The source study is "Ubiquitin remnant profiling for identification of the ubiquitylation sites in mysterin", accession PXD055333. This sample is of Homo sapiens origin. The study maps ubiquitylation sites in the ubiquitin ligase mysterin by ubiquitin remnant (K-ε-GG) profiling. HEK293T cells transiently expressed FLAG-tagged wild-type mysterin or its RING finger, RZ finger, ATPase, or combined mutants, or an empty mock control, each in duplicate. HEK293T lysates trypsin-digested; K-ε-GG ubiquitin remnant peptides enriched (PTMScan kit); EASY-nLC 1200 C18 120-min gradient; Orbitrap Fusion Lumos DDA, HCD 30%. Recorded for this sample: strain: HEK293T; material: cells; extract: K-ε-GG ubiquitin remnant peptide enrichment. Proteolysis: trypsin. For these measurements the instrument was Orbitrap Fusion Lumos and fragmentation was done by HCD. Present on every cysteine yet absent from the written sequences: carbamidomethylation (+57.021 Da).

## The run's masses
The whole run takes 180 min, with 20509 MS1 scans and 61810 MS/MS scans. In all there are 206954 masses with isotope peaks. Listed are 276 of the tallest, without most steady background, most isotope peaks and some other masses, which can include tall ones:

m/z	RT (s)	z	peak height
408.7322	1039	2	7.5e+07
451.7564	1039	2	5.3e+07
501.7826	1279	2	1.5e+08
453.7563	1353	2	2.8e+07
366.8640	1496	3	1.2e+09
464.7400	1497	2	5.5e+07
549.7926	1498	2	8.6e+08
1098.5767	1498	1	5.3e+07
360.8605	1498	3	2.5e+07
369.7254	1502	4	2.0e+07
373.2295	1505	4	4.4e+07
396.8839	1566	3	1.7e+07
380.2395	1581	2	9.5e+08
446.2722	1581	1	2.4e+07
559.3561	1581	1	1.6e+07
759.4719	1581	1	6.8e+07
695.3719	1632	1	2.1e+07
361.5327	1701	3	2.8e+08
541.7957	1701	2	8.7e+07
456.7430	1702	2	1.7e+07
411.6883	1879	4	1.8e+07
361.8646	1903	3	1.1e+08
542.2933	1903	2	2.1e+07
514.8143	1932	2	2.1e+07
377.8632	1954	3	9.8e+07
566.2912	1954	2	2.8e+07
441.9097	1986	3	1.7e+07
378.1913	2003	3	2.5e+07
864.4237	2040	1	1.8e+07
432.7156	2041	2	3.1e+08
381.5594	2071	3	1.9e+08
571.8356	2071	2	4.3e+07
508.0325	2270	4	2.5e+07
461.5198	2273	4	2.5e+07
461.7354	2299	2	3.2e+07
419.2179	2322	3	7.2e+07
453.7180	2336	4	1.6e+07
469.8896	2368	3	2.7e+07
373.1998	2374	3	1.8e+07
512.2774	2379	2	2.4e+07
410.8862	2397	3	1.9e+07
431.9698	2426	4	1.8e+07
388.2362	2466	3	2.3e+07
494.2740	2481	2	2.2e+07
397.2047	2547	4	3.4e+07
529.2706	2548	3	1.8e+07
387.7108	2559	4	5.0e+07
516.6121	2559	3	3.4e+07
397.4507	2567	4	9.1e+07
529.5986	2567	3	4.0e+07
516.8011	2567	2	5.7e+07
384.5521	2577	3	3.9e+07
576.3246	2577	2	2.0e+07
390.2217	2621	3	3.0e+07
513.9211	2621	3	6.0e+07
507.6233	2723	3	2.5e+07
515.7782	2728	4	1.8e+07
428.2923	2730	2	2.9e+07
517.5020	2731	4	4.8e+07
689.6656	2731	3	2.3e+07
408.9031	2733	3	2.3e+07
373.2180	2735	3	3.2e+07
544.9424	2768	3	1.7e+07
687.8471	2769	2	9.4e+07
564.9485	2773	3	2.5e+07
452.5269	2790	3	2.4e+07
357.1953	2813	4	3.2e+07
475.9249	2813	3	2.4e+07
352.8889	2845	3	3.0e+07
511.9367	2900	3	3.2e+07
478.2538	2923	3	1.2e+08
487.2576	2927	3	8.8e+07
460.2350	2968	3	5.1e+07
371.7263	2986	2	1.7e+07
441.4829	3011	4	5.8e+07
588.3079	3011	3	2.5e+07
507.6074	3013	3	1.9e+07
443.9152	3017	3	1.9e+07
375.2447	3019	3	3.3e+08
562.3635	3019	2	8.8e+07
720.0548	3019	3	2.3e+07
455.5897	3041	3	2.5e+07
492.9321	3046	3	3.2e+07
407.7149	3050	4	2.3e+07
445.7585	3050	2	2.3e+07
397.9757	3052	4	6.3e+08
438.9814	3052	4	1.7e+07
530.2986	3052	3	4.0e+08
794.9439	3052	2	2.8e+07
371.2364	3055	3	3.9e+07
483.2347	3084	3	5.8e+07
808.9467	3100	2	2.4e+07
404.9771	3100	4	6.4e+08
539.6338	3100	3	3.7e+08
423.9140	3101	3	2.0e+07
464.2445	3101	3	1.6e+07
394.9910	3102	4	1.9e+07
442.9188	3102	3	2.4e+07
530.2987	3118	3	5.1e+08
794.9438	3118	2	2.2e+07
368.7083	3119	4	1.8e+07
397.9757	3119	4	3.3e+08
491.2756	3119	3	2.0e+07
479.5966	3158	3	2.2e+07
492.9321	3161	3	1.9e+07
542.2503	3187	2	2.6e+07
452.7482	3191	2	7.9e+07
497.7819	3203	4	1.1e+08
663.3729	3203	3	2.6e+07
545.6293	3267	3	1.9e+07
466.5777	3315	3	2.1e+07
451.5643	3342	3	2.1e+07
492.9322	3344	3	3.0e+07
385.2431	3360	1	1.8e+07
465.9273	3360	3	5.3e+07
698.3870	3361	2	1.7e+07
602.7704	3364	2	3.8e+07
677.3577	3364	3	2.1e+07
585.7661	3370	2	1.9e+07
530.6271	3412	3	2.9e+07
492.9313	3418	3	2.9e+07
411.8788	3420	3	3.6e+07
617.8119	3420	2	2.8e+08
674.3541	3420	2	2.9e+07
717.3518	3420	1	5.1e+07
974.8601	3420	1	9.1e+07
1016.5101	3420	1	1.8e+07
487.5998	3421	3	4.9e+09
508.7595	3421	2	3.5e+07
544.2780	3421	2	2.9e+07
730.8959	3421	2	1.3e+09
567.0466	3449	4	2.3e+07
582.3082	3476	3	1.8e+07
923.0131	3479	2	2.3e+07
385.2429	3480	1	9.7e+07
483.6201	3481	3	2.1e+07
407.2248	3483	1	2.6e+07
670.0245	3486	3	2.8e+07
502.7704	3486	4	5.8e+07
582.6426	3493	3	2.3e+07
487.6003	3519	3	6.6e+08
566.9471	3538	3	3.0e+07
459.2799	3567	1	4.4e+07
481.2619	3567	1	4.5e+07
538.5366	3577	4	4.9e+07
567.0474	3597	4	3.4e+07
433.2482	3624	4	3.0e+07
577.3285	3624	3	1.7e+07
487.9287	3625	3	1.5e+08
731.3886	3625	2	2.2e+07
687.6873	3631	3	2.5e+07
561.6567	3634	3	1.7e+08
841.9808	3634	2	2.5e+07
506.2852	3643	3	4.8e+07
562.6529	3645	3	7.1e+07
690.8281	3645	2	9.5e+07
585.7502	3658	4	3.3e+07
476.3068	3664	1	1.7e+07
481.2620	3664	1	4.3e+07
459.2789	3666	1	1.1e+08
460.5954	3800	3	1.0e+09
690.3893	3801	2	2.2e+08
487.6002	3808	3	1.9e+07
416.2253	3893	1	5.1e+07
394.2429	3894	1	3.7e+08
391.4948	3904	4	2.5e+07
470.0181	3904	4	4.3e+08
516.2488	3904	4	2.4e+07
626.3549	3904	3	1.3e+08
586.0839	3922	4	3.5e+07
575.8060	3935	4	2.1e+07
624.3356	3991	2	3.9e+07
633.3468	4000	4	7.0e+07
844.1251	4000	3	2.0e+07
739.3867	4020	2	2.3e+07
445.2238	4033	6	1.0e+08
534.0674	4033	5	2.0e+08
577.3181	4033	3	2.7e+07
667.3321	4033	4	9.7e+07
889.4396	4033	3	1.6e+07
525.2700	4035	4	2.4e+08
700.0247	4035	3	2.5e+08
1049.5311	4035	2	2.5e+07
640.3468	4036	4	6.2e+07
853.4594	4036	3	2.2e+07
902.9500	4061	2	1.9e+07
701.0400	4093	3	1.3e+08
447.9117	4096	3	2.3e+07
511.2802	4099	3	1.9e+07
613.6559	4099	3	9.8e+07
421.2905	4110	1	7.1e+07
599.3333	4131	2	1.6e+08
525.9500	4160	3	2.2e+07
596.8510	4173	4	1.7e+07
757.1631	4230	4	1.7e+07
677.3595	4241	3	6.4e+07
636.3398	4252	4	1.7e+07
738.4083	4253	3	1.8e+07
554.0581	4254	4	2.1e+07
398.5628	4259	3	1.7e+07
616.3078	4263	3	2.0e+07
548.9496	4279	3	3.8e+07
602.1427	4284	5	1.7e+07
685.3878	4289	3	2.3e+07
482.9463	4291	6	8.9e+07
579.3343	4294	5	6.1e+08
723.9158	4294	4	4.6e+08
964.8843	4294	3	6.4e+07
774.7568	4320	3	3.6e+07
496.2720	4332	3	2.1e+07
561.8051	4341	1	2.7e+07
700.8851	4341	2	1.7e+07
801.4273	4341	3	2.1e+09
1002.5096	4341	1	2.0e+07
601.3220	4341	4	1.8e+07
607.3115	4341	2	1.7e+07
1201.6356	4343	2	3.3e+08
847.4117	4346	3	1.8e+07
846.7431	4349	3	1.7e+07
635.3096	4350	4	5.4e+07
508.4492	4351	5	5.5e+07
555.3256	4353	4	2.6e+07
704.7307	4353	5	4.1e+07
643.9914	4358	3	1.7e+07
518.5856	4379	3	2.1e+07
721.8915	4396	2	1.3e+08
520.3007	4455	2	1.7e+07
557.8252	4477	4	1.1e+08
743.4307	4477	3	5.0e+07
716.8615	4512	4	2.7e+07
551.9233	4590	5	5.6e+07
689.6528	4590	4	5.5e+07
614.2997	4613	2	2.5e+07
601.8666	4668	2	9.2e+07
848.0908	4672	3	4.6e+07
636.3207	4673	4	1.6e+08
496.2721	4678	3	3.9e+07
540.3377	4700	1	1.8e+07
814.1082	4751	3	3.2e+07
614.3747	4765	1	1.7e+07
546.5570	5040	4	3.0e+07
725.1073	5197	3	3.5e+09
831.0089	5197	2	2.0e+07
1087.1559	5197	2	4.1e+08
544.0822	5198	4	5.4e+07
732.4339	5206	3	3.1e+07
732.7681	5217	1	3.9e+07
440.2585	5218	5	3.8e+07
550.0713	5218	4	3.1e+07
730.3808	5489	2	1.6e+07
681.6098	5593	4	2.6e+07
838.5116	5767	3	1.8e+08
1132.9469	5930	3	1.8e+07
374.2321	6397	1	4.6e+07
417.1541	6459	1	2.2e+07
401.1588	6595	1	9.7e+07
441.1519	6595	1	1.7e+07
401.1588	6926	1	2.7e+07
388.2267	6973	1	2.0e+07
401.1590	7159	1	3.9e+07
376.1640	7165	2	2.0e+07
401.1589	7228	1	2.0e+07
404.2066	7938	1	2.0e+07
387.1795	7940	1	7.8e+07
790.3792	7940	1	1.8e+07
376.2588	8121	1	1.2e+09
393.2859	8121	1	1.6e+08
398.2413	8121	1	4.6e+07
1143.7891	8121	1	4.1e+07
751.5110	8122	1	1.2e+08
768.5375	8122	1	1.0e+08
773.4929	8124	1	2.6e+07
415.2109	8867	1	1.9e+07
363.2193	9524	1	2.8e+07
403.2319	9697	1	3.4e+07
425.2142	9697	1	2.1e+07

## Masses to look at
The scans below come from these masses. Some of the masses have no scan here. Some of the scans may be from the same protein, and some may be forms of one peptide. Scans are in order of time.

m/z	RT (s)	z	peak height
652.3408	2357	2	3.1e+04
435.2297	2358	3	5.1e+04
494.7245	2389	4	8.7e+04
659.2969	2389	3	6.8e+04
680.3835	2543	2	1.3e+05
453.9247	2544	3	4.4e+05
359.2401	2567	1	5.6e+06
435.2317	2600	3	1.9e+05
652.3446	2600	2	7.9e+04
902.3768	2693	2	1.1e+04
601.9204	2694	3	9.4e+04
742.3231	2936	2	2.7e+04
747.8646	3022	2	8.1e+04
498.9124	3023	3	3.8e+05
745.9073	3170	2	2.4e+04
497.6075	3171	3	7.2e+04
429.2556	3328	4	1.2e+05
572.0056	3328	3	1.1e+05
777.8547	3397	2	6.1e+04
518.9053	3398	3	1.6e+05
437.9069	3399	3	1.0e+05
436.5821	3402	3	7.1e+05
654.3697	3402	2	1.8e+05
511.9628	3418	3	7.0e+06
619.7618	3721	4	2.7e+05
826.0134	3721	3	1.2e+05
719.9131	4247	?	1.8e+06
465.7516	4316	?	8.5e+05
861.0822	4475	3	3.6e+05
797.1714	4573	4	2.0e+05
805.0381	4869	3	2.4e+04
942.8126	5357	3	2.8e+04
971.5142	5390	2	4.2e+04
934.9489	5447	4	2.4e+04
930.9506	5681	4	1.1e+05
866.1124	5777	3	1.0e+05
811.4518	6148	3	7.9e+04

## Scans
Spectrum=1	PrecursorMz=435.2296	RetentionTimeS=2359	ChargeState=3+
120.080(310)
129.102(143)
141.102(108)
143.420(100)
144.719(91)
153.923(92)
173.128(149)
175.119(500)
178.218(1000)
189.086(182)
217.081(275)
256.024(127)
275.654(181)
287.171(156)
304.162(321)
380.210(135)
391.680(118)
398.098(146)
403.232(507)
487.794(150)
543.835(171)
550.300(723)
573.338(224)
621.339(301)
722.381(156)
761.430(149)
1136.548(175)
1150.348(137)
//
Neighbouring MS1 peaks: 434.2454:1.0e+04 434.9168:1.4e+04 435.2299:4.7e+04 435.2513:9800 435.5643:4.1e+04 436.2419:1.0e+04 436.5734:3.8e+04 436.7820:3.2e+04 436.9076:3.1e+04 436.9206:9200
Possible peptides:
1. NPQK[GG]TAFVER - 0.99
Peak annotations:
m/z 120.080: imm F
m/z 175.119: y1
m/z 275.654: y4 2+
m/z 304.162: y2
m/z 403.232: y3
m/z 550.300: y4
m/z 621.339: y5
m/z 722.381: y6

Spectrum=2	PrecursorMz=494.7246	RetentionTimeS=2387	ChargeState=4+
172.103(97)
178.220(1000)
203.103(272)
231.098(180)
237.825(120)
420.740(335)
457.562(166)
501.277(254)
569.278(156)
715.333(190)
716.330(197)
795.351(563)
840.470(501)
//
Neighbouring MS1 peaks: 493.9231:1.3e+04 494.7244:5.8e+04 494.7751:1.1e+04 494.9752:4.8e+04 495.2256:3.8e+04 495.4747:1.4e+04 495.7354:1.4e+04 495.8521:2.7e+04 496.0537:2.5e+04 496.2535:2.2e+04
Possible peptides:
1. GVTECYECHPK[GG]PTQR - 0.90
Peak annotations:
m/z 203.103: int. TE-CO
m/z 231.098: int. TE
m/z 420.740: y6 2+
m/z 501.277: y4
m/z 569.278: y8 2+
m/z 715.333: y10 2+
m/z 795.351: y11 2+
m/z 840.470: y6

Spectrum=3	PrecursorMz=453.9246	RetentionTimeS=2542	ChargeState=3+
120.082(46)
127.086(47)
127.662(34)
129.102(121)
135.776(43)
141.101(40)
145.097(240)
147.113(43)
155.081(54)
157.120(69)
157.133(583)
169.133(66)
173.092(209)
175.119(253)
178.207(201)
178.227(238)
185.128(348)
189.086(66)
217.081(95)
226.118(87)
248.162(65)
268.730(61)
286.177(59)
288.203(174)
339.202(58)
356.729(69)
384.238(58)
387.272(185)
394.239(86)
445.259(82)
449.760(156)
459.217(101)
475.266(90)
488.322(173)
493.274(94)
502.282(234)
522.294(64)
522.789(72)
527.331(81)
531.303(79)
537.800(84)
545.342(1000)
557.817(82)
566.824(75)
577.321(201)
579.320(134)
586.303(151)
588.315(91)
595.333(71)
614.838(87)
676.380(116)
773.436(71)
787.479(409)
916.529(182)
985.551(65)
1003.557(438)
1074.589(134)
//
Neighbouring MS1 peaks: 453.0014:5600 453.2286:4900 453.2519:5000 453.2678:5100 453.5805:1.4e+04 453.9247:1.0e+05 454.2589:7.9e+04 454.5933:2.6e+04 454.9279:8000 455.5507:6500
Possible peptides:
1. LATASEK[GG]GTVIR - 0.99
Peak annotations:
m/z 145.097: int. AT-CO
m/z 155.081: int. AT-H2O
m/z 157.133: a2
m/z 173.092: int. AT
m/z 175.119: y1
m/z 185.128: b2
m/z 189.086: int. SE-CO
m/z 217.081: int. SE
m/z 286.177: b3
m/z 288.203: y2
m/z 339.202: b4-H2O
m/z 387.272: y3
m/z 394.239: y6 2+
m/z 449.760: y7-H2O 2+
m/z 459.217: int. SEK[GG]
m/z 488.322: y4
m/z 493.274: y8-H2O 2+
m/z 502.282: y8 2+
m/z 527.331: y5-H2O
m/z 537.800: y9 2+
m/z 545.342: y5
m/z 579.320: y10-H2O 2+
m/z 588.315: y10 2+
m/z 614.838: y11-H2O 2+
m/z 787.479: y6
m/z 916.529: y7
m/z 985.551: y8-H2O
m/z 1003.557: y8
m/z 1074.589: y9

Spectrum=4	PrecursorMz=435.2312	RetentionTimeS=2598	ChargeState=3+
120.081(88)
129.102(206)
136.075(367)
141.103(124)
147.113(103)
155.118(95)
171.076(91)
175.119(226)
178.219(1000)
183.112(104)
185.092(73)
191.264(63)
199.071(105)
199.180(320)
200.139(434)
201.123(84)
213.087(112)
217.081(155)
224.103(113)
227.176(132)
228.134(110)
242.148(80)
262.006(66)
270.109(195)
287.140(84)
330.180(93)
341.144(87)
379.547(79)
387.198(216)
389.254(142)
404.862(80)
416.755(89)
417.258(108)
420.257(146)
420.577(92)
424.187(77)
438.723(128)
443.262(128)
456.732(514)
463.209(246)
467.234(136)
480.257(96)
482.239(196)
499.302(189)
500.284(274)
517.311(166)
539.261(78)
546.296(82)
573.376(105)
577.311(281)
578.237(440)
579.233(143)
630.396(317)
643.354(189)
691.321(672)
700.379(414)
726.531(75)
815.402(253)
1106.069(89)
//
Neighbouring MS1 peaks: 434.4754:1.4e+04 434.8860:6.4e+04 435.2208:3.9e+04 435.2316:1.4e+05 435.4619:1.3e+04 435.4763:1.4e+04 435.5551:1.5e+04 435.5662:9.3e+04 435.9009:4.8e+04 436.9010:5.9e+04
Possible peptides:
1. ILSGK[GG]IDQCR - 0.99
Peak annotations:
m/z 175.119: y1
m/z 199.180: a2
m/z 227.176: b2
m/z 387.198: int. SGK[GG]
m/z 463.209: y3
m/z 467.234: y6 2+
m/z 500.284: int. LSGK[GG]
m/z 539.261: y8 2+
m/z 578.237: y4
m/z 691.321: y5

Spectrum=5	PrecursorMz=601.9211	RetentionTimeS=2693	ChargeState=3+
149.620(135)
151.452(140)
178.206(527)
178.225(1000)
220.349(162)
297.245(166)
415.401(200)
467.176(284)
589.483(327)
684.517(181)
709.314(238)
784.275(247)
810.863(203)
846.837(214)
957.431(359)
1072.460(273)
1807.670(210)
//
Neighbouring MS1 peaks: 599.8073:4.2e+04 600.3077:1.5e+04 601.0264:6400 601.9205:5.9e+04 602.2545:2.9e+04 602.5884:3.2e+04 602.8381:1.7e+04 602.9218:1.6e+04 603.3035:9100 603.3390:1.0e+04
Possible peptides:
1. CSEQVQDFTK[GG]CCK - 0.90
Peak annotations:
m/z 467.176: y3
m/z 709.314: y4
m/z 957.431: y6
m/z 1072.460: y7

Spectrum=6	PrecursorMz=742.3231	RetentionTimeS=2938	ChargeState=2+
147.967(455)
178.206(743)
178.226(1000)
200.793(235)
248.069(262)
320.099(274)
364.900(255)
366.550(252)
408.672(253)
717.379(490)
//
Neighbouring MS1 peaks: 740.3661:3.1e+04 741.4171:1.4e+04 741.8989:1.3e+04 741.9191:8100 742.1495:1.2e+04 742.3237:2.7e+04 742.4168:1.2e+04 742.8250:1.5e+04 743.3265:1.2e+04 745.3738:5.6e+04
Possible peptides:
1. SCEDFQNWK[GG]R - 0.60
Peak annotations:
m/z 248.069: b2
m/z 717.379: y4

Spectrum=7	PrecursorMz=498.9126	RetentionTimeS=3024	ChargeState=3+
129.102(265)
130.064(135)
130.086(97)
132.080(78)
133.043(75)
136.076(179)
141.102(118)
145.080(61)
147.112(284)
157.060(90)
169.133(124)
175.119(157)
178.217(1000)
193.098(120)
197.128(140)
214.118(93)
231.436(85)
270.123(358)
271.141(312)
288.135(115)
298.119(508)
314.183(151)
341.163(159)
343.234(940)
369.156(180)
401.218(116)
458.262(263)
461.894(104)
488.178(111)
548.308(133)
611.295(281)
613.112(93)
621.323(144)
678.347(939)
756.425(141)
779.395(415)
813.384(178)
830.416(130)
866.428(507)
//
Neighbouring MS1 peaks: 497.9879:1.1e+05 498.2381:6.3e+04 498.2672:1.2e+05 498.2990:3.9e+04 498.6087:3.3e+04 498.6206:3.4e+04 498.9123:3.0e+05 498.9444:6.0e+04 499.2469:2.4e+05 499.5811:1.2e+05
Possible peptides:
1. EWAK[GG]STGYDPVK - 0.99
Peak annotations:
m/z 129.102: y1-H2O
m/z 130.086: y1-NH3
m/z 136.076: imm Y
m/z 147.112: y1
m/z 169.133: int. PV-CO
m/z 197.128: int. PV
m/z 288.135: a2
m/z 298.119: b2-H2O
m/z 314.183: int. AK[GG]
m/z 343.234: y3
m/z 369.156: b3-H2O
m/z 401.218: int. AK[GG]S
m/z 458.262: y4
m/z 611.295: b4-H2O
m/z 621.323: y5
m/z 678.347: y6
m/z 779.395: y7
m/z 866.428: y8

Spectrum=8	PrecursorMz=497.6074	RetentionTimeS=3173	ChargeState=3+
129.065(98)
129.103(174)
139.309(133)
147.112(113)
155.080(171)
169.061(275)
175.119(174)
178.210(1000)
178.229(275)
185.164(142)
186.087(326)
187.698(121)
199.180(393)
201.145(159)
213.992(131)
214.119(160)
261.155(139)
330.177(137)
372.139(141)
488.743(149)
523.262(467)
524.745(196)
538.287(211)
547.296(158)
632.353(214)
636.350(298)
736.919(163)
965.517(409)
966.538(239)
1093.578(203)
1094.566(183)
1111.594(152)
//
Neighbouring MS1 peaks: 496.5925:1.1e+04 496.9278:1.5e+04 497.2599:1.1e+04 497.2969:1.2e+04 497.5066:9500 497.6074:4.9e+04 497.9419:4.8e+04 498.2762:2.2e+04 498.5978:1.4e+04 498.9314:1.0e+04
Possible peptides:
1. GQIVQSK[GG]INSFR - 0.99
Peak annotations:
m/z 169.061: b2-NH3
m/z 175.119: y1
m/z 186.087: b2
m/z 523.262: y4
m/z 538.287: y8-H2O 2+
m/z 547.296: y8 2+
m/z 636.350: y5
m/z 965.517: y7
m/z 1093.578: y8

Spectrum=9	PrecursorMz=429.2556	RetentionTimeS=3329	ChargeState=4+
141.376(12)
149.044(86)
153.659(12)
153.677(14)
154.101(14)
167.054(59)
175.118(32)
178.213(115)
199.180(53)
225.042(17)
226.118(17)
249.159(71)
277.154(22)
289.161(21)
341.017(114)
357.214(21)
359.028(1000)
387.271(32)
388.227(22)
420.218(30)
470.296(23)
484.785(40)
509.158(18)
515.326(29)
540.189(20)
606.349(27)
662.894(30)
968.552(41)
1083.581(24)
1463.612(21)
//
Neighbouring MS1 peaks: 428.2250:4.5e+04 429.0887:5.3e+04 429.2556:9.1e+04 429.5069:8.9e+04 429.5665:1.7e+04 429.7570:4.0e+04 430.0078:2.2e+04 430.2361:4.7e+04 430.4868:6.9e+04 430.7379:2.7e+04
Possible peptides:
1. YLILKDPNK[GG]QVIR - 0.99
Peak annotations:
m/z 175.118: y1
m/z 249.159: a2
m/z 277.154: b2
m/z 387.271: y3
m/z 484.785: y7 2+
m/z 515.326: y4
m/z 606.349: y9 2+
m/z 662.894: y10 2+
m/z 968.552: y7
m/z 1083.581: y8

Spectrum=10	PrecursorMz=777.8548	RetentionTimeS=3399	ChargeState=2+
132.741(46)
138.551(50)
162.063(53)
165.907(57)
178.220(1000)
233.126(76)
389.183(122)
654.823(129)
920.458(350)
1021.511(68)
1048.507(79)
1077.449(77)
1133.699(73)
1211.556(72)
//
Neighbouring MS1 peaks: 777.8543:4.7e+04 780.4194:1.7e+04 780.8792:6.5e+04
Possible peptides:
1. DMPYQPFSK[GG]GDR - 0.90
Peak annotations:
m/z 389.183: int. PYQ
m/z 654.823: y10 2+
m/z 920.458: y7
m/z 1048.507: y8

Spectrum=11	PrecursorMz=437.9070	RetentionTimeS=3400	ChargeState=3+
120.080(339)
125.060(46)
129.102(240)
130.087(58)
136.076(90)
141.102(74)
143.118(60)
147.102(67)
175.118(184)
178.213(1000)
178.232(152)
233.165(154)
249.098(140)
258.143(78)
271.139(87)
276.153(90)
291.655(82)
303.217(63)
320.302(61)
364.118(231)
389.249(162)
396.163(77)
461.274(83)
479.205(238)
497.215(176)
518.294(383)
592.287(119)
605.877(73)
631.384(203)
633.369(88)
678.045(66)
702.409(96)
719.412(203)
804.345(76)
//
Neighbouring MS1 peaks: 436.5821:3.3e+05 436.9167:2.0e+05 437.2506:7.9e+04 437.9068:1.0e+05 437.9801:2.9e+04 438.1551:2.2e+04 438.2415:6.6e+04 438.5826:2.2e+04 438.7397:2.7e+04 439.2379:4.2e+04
Possible peptides:
1. [Gln->pyro-Glu]-QHFTIALK[GG]EK - 0.99
Peak annotations:
m/z 120.080: imm F
m/z 129.102: y1-H2O
m/z 130.087: y1-NH3
m/z 249.098: b2
m/z 258.143: y2-H2O
m/z 276.153: y2
m/z 396.163: b3
m/z 479.205: b4-H2O
m/z 497.215: b4
m/z 518.294: y3
m/z 592.287: b5-H2O
m/z 631.384: y4
m/z 702.409: y5

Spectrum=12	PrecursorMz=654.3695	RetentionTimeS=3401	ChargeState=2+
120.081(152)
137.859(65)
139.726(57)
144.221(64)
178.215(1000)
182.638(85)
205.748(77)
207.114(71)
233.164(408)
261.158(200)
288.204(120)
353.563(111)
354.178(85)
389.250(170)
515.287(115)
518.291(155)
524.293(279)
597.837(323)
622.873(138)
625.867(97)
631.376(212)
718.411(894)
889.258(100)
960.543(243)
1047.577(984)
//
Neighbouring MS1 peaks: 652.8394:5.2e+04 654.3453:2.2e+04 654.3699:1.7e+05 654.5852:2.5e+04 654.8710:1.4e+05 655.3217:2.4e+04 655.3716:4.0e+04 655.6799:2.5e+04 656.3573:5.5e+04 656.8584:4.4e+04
Possible peptides:
1. LFSK[GG]SIETLR - 0.99
Peak annotations:
m/z 120.081: imm F
m/z 233.164: a2
m/z 261.158: b2
m/z 288.204: y2
m/z 389.250: y3
m/z 515.287: y8-H2O 2+
m/z 518.291: y4
m/z 524.293: y8 2+
m/z 631.376: y5
m/z 718.411: y6
m/z 960.543: y7
m/z 1047.577: y8

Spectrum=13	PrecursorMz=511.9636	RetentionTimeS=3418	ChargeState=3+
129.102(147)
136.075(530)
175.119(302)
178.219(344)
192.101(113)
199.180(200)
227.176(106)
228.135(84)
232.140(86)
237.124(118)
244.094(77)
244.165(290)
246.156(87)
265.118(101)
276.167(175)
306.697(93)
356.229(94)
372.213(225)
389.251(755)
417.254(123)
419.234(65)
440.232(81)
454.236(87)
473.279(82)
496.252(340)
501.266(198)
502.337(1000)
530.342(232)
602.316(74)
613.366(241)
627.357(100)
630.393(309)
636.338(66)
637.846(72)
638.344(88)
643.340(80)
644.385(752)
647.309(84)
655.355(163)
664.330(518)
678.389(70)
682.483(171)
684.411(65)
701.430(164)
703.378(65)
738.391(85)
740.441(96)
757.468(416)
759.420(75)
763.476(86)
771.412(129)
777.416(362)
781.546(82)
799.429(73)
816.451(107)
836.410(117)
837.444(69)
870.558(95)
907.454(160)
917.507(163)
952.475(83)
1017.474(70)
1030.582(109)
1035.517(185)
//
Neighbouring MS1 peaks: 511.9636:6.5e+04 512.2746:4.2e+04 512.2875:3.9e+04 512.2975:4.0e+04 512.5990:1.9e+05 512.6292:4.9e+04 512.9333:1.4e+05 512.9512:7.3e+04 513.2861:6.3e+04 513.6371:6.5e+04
Possible peptides:
1. KSDGIYIINLK[GG]R - 0.99
Peak annotations:
m/z 136.075: imm Y
m/z 175.119: y1
m/z 417.254: y2
m/z 501.266: b5
m/z 530.342: y3
m/z 627.357: y4-NH3
m/z 636.338: a6
m/z 644.385: y4
m/z 647.309: b6-NH3
m/z 664.330: b6
m/z 740.441: y5-NH3
m/z 757.468: y5
m/z 777.416: b7
m/z 870.558: y6

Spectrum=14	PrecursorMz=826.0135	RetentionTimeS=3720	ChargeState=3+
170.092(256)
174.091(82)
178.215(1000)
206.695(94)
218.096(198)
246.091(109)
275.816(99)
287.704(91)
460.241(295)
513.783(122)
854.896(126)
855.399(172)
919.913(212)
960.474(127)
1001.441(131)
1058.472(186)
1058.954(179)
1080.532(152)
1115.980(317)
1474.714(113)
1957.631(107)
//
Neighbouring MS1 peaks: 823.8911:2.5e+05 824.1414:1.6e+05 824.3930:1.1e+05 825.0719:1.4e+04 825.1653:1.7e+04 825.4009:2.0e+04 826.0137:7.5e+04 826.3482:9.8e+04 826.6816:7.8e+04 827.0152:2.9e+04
Possible peptides:
1. NMDDYEDFDEK[GG]HSIYPSEK - 0.90
Peak annotations:
m/z 218.096: a2
m/z 246.091: b2
m/z 460.241: y4
m/z 854.896: y13 2+
m/z 855.399: y13 2+ isotope
m/z 960.474: y8
m/z 1058.472: y16 2+
m/z 1115.980: y17 2+

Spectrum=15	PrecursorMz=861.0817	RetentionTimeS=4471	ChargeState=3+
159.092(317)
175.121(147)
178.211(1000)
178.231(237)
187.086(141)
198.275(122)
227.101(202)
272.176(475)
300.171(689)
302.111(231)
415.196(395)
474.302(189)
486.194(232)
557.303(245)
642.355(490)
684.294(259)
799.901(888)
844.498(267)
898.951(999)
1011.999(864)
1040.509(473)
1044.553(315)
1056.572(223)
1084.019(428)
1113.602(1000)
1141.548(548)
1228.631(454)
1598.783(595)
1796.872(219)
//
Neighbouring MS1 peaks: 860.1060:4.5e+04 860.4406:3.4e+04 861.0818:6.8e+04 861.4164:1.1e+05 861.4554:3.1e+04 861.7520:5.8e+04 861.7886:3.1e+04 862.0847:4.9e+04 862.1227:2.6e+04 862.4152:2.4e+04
Possible peptides:
1. LWDSGPEPTPSWDGPDK[GG]QSLVR - 0.99
Peak annotations:
m/z 159.092: imm W
m/z 175.121: y1
m/z 227.101: int. PE
m/z 272.176: a2
m/z 300.171: b2
m/z 302.111: int. WD
m/z 415.196: b3
m/z 474.302: y4
m/z 486.194: int. PSWD
m/z 557.303: y9 2+
m/z 684.294: int. PTPSWD
m/z 799.901: y13 2+
m/z 844.498: y6
m/z 898.951: y15 2+
m/z 1011.999: y17 2+
m/z 1040.509: y18 2+
m/z 1056.572: y8
m/z 1084.019: y19 2+
m/z 1113.602: y9
m/z 1141.548: y20 2+
m/z 1228.631: y10
m/z 1598.783: y13
m/z 1796.872: y15

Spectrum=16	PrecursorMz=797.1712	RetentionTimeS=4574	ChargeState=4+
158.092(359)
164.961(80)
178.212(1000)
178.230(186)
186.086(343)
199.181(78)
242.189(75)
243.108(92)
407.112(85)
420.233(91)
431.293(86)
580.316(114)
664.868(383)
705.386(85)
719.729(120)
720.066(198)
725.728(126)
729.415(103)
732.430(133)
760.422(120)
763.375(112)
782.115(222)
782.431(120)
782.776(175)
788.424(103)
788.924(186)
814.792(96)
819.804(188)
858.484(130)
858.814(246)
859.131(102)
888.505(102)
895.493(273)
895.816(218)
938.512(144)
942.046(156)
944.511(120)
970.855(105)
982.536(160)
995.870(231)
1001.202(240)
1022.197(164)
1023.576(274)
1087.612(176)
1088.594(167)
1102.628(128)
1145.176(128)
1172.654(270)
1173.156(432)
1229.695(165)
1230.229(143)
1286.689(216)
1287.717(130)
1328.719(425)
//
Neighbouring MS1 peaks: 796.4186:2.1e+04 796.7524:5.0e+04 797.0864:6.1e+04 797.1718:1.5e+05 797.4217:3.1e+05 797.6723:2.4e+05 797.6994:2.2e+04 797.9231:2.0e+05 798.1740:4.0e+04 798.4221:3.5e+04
Possible peptides:
1. NAGNEQDLGIQYK[GG]ALKPEVDKLNIMAAK - 0.65
2. NAGNEQDLGIQYKALK[GG]PEVDKLNIMAAK - 0.20
Peak annotations, taking the likeliest candidate:
m/z 158.092: a2
m/z 186.086: b2
m/z 243.108: b3
m/z 420.233: y4
m/z 664.868: y12 2+
m/z 782.115: y20 3+
m/z 819.804: y21 3+
m/z 942.046: y16 2+
m/z 1023.576: y17 2+
m/z 1087.612: y18 2+
m/z 1102.628: y10
m/z 1172.654: y20 2+
m/z 1173.156: y20 2+ isotope
m/z 1286.689: y22 2+
m/z 1328.719: y12

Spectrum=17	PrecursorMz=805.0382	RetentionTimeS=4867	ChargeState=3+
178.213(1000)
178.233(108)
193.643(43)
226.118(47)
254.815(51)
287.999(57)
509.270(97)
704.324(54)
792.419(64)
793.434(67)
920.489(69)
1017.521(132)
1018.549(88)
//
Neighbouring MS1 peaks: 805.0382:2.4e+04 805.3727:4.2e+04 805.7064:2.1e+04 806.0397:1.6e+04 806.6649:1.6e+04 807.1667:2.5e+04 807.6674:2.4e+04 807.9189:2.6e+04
Possible peptides:
1. SDWEVKEEMDFPQLMK[GG]MR - 0.60
Peak annotations:
m/z 509.270: y7 2+
m/z 792.419: y5
m/z 920.489: y6
m/z 1017.521: y7

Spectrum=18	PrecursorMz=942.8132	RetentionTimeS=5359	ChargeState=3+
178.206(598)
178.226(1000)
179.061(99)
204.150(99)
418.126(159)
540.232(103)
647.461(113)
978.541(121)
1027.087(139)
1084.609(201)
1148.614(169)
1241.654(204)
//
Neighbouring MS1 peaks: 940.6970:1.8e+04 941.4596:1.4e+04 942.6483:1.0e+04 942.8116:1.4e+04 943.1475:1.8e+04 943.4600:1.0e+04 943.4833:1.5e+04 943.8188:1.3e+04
Possible peptides:
1. [Acetyl]-MDELQDVQLTEIKPLLNDK[GG]NGTR - 0.60
Peak annotations:
m/z 418.126: b3
m/z 1027.087: y17 2+
m/z 1148.614: y19 2+
m/z 1241.654: y10

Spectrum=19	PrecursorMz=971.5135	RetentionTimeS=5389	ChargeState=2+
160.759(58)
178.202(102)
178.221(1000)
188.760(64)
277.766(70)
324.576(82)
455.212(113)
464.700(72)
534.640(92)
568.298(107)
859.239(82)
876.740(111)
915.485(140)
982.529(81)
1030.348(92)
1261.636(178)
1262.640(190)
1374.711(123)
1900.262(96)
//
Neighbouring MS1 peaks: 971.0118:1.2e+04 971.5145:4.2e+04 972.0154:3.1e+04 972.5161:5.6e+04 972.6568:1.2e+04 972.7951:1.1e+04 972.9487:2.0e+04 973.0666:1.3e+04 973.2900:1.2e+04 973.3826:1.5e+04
Possible peptides:
1. IPDEIIDMVK[GG]EEVVAK - 0.55
Peak annotations:
m/z 455.212: b4
m/z 568.298: b5
m/z 1261.636: y10
m/z 1262.640: y10 isotope
m/z 1374.711: y11

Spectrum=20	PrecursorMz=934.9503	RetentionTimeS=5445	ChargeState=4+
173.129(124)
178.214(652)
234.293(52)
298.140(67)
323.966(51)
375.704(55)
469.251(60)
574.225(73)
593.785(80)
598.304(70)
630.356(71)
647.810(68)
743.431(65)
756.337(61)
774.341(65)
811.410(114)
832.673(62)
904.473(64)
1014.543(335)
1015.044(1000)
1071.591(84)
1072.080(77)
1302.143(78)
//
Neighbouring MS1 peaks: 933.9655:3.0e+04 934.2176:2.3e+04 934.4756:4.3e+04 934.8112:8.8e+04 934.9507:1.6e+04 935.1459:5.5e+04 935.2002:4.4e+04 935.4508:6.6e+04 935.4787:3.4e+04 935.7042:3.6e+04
Possible peptides:
1. ESVLQFYPK[GG]ANIVAYHDSIM[Oxidation]NPDYNVEFFR - 0.60
Peak annotations:
m/z 298.140: b3-H2O
m/z 469.251: y3
m/z 593.785: y9 2+
m/z 598.304: y4
m/z 811.410: y6

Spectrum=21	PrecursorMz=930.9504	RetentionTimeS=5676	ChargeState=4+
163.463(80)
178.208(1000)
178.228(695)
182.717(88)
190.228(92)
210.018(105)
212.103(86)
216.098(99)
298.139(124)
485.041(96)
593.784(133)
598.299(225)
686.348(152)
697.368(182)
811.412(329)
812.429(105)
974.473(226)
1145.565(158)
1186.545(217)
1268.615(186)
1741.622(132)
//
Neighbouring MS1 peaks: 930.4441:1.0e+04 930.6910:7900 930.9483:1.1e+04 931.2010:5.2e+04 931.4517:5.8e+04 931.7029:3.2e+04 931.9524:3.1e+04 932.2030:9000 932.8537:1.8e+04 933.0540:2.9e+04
Possible peptides:
1. ESVLQFYPK[GG]ANIVAYHDSIMNPDYNVEFFR - 0.60
Peak annotations:
m/z 298.139: b3-H2O
m/z 593.784: y9 2+
m/z 598.299: y4
m/z 686.348: b6-H2O
m/z 697.368: y5
m/z 811.412: y6
m/z 974.473: y7
m/z 1186.545: y9

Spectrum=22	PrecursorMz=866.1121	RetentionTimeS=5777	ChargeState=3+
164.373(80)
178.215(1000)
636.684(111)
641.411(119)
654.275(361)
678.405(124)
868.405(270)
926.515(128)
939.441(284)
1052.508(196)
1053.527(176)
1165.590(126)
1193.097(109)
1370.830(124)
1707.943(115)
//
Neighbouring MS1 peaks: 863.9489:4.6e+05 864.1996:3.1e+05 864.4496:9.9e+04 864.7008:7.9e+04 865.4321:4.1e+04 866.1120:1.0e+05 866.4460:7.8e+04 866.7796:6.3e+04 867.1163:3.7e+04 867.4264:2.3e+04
Possible peptides:
1. LAK[GG]TQGNVFATDAILATLMSCTR - 0.90
Peak annotations:
m/z 654.275: y5
m/z 868.405: y7
m/z 926.515: b8
m/z 939.441: y8
m/z 1052.508: y9
m/z 1165.590: y10

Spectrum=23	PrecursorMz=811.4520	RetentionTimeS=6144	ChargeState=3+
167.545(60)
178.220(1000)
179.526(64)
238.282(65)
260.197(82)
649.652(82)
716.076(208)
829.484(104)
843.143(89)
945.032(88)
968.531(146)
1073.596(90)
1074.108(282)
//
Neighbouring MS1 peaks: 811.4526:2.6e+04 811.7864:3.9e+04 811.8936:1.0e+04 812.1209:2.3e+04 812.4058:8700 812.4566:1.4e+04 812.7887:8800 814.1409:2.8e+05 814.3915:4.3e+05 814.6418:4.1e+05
Possible peptides:
1. [Acetyl]-MLPLSLLK[GG]TAQNHPMLVELK - 0.60
Peak annotations:
m/z 260.197: y2
m/z 716.076: y18 3+
m/z 829.484: y7
m/z 968.531: y16 2+
m/z 1073.596: y18 2+

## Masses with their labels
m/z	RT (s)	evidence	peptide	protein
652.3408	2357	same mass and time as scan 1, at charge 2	NPQK[GG]TAFVER	TRIM4
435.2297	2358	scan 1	NPQK[GG]TAFVER	TRIM4
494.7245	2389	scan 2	GVTECYECHPK[GG]PTQR	UBA2
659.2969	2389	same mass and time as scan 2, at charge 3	GVTECYECHPK[GG]PTQR	UBA2
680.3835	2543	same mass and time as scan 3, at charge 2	LATASEK[GG]GTVIR	WIPI2
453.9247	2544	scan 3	LATASEK[GG]GTVIR	WIPI2
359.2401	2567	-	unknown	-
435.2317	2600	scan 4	ILSGK[GG]IDQCR	UBA2
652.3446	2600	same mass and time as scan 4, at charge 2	ILSGK[GG]IDQCR	UBA2
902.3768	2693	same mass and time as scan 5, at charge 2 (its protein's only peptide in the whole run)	CSEQVQDFTK[GG]CCK	CMC1 (rests on one peptide)
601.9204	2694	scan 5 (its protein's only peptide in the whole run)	CSEQVQDFTK[GG]CCK	CMC1 (rests on one peptide)
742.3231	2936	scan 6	SCEDFQNWK[GG]R (uncertain)	RNF31, if the peptide is right
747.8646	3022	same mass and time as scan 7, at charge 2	EWAK[GG]STGYDPVK	UBA2
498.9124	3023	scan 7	EWAK[GG]STGYDPVK	UBA2
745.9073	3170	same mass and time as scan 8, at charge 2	GQIVQSK[GG]INSFR	CKAP2
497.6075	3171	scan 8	GQIVQSK[GG]INSFR	CKAP2
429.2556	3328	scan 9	YLILKDPNK[GG]QVIR	EIF3D
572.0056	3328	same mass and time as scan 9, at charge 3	YLILKDPNK[GG]QVIR	EIF3D
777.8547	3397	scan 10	DMPYQPFSK[GG]GDR	EIF3D
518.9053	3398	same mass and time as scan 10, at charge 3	DMPYQPFSK[GG]GDR	EIF3D
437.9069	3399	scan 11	[Gln->pyro-Glu]-QHFTIALK[GG]EK	RNF31
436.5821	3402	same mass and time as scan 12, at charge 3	LFSK[GG]SIETLR	UBA2
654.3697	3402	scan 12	LFSK[GG]SIETLR	UBA2
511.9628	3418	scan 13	KSDGIYIINLK[GG]R	RPSA (or a close relative)
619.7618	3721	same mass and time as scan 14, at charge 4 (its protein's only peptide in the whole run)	NMDDYEDFDEK[GG]HSIYPSEK	LMBRD2 (rests on one peptide)
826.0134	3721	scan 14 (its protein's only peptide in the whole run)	NMDDYEDFDEK[GG]HSIYPSEK	LMBRD2 (rests on one peptide)
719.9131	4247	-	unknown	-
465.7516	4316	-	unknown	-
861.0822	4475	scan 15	LWDSGPEPTPSWDGPDK[GG]QSLVR	RNF31
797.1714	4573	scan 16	NAGNEQDLGIQYK[GG]ALKPEVDKLNIMAAK (site uncertain)	CTNNA1
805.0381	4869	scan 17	SDWEVKEEMDFPQLMK[GG]MR (uncertain)	EIF3D, if the peptide is right
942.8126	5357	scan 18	[Acetyl]-MDELQDVQLTEIKPLLNDK[GG]NGTR (uncertain)	NDRG3, if the peptide is right
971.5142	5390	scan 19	IPDEIIDMVK[GG]EEVVAK (uncertain)	LSM4, if the peptide is right
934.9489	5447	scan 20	ESVLQFYPK[GG]ANIVAYHDSIM[Oxidation]NPDYNVEFFR (uncertain)	UBA2, if the peptide is right
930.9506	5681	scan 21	ESVLQFYPK[GG]ANIVAYHDSIMNPDYNVEFFR (uncertain)	UBA2, if the peptide is right
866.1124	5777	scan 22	LAK[GG]TQGNVFATDAILATLMSCTR	EIF3D
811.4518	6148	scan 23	[Acetyl]-MLPLSLLK[GG]TAQNHPMLVELK (uncertain)	LSM4, if the peptide is right

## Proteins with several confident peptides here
- Scans 2, 4, 7 and 12: 4 peptides of SUMO-activating enzyme subunit 2 (UBA2, Q9UBT2). These scans cover residues 154-168, 242-253, 321-330 and 405-414 of its 640 residues. Scans 20 and 21 may belong here too.
- Scans 9, 10 and 22: 3 peptides of Eukaryotic translation initiation factor 3 subunit D (EIF3D, O15371). These scans cover residues 27-38, 238-260 and 506-518 of its 548 residues. Scan 17 may belong here too.
- Scans 11 and 15: 2 peptides of E3 ubiquitin-protein ligase RNF31 (RNF31, Q96EP0). These scans cover residues 624-645 and 728-737 of its 1072 residues. Scan 6 may belong here too.